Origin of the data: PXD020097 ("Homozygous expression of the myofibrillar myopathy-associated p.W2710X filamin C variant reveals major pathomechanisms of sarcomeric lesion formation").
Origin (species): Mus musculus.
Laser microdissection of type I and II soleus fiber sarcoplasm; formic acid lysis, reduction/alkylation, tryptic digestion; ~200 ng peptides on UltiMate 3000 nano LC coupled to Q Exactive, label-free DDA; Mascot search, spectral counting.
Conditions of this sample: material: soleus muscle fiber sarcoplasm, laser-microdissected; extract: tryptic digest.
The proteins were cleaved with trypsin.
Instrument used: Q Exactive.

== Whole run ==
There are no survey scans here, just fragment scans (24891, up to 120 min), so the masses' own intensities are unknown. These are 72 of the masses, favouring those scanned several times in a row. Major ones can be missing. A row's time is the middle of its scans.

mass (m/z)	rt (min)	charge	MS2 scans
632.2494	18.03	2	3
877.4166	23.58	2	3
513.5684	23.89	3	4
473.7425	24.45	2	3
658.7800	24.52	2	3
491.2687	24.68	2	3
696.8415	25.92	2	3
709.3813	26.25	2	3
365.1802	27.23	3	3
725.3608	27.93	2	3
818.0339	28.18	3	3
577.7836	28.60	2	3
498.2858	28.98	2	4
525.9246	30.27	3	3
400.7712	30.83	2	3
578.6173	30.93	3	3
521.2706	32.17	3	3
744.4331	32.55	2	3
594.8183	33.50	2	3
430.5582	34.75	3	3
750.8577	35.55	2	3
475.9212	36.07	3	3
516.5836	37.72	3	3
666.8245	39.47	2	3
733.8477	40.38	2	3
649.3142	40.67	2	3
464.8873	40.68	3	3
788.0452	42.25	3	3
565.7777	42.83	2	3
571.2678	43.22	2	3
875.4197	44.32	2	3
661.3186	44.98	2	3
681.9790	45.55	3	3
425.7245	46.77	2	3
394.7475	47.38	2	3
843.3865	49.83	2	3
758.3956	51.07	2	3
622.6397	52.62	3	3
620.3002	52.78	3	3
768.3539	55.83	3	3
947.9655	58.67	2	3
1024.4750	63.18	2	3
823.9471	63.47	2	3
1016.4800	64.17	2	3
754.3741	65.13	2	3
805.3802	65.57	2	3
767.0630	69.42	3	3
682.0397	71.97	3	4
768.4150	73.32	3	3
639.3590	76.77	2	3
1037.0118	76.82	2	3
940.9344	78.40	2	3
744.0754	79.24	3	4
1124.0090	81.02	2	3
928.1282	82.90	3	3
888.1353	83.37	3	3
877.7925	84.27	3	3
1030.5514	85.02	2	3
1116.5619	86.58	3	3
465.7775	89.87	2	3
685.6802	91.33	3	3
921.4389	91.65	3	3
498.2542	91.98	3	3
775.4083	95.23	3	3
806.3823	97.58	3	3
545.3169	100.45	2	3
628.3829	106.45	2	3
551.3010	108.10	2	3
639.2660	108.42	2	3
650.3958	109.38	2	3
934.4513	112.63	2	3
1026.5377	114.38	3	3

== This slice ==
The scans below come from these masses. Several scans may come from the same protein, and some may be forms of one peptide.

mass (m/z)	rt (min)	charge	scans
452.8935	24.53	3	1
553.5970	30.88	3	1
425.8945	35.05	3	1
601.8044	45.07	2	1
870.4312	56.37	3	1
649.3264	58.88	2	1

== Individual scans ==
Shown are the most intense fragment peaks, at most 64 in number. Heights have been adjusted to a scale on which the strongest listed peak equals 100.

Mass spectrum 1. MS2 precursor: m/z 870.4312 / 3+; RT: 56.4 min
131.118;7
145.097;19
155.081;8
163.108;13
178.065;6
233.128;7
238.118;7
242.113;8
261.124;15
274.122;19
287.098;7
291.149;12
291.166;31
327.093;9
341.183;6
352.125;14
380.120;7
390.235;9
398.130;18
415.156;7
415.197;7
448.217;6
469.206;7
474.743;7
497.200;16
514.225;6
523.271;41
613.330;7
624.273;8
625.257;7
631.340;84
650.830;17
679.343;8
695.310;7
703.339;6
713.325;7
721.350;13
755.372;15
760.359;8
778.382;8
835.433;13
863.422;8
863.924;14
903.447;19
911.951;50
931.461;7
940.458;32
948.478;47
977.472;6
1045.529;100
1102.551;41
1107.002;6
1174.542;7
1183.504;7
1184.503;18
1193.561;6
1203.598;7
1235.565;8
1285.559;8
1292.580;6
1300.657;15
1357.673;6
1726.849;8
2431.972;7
Best match: no reliable match

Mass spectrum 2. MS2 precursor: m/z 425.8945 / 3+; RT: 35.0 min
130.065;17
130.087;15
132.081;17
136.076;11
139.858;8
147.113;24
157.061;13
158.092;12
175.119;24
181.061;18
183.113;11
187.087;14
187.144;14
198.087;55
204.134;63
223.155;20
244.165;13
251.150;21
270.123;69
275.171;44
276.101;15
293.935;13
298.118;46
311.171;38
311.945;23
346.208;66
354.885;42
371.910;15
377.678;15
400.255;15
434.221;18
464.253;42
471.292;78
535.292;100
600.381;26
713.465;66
Best match: no confident match

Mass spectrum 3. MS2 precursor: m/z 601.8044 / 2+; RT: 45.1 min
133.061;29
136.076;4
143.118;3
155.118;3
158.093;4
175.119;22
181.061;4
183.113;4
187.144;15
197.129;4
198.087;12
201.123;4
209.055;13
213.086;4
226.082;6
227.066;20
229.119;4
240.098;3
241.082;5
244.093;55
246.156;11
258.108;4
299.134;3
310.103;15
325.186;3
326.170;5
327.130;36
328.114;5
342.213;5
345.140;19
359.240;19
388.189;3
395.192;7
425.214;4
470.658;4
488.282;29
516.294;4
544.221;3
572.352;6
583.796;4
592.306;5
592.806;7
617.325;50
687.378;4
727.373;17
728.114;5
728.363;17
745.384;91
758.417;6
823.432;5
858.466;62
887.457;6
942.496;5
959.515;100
Best match: DQTLQEELAR
Match probability: 99%
What each peak is: 158.09 (y1-NH3) | 175.12 (y1) | 226.08 (b2-H2O) | 227.07 (b2-NH3) | 240.10 (int(QE-H2O)) | 244.09 (b2) | 246.16 (y2) | 258.11 (int(QE)) | 327.13 (b3-H2O) | 328.11 (b3-NH3) | 342.21 (y3-NH3) | 345.14 (b3) | 359.24 (y3) | 488.28 (y4) | 617.33 (y5) | 727.37 (y6-H2O) | 728.36 (y6-NH3) | 745.38 (y6) | 858.47 (y7) | 942.50 (y8-NH3) | 959.52 (y8)

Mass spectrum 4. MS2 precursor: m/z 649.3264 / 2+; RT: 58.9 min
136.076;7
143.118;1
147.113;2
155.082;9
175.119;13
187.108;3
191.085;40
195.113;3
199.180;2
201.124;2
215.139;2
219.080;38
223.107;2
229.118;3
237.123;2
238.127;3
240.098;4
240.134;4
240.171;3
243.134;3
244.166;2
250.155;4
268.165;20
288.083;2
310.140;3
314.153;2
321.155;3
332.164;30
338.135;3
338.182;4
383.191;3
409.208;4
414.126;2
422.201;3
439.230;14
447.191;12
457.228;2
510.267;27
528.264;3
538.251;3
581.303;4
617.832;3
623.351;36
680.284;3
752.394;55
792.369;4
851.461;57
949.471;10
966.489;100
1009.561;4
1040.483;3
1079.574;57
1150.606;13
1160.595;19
Best match: M[Oxidation]ALDVEIATYR
Match probability: 99%
What each peak is: 136.08 (imm(Y)) | 155.08 (b2-CH4SO) | 175.12 (y1) | 191.09 (a2) | 201.12 (int(LD-CO)) | 215.14 (int(EI-CO)) | 219.08 (b2) | 229.12 (int(LD)) | 243.13 (int(EI)) | 268.17 (b3-CH4SO) | 314.15 (b3-H2O) | 321.16 (y2-NH3) | 332.16 (b3) | 338.18 (y2) | 383.19 (b4-CH4SO) | 422.20 (y3-NH3) | 439.23 (y3) | 447.19 (b4) | 457.23 (int(LDVE)) | 510.27 (y4) | 623.35 (y5) | 752.39 (y6) | 851.46 (y7) | 949.47 (y8-NH3) | 966.49 (y8) | 1079.57 (y9) | 1150.61 (y10)

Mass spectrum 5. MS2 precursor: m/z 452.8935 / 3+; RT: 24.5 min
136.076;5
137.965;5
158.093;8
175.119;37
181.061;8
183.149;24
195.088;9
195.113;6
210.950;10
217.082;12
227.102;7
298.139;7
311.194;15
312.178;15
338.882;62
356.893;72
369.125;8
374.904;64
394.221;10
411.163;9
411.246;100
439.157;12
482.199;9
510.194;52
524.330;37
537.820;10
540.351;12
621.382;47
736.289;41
Best match: DEGHAPEPIVHR
Match probability: 99%
What each peak is: 158.09 (y1-NH3) | 175.12 (y1) | 195.09 (int(GH)) | 217.08 (a2) | 227.10 (int(PE)) | 298.14 (int(APE)) | 311.19 (y5++) | 312.18 (y2) | 394.22 (y3-NH3) | 411.16 (a4) | 411.25 (y3) | 439.16 (b4) | 482.20 (a5) | 510.19 (b5) | 524.33 (y4) | 621.38 (y5) | 736.29 (b7)

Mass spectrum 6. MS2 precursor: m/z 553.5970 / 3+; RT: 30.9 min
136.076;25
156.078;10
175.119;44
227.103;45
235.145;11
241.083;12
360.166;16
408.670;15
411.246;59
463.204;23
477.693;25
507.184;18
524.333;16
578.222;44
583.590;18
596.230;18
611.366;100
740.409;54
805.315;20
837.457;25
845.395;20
Best match: EEEHAPEPESIVHR
Match probability: 99%
What each peak is: 175.12 (y1) | 227.10 (int(PE)) | 241.08 (b2-H2O) | 411.25 (y3) | 507.18 (b4-H2O) | 524.33 (y4) | 578.22 (b5-H2O) | 596.23 (b5) | 611.37 (y5) | 740.41 (y6) | 837.46 (y7)

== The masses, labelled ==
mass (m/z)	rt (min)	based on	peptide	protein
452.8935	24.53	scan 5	DEGHAPEPIVHR	Cmya5
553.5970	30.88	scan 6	EEEHAPEPESIVHR	Cmya5
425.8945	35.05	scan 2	unlabelled	-
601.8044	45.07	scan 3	DQTLQEELAR	Actn3
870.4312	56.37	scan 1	unlabelled	-
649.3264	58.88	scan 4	M[Oxidation]ALDVEIATYR	Des

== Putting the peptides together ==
- Scans 5 and 6: 2 peptides of Cardiomyopathy-associated protein 5 (Cmya5, Q70KF4). These scans cover residues 507-520 and 597-608 of its 3739 residues.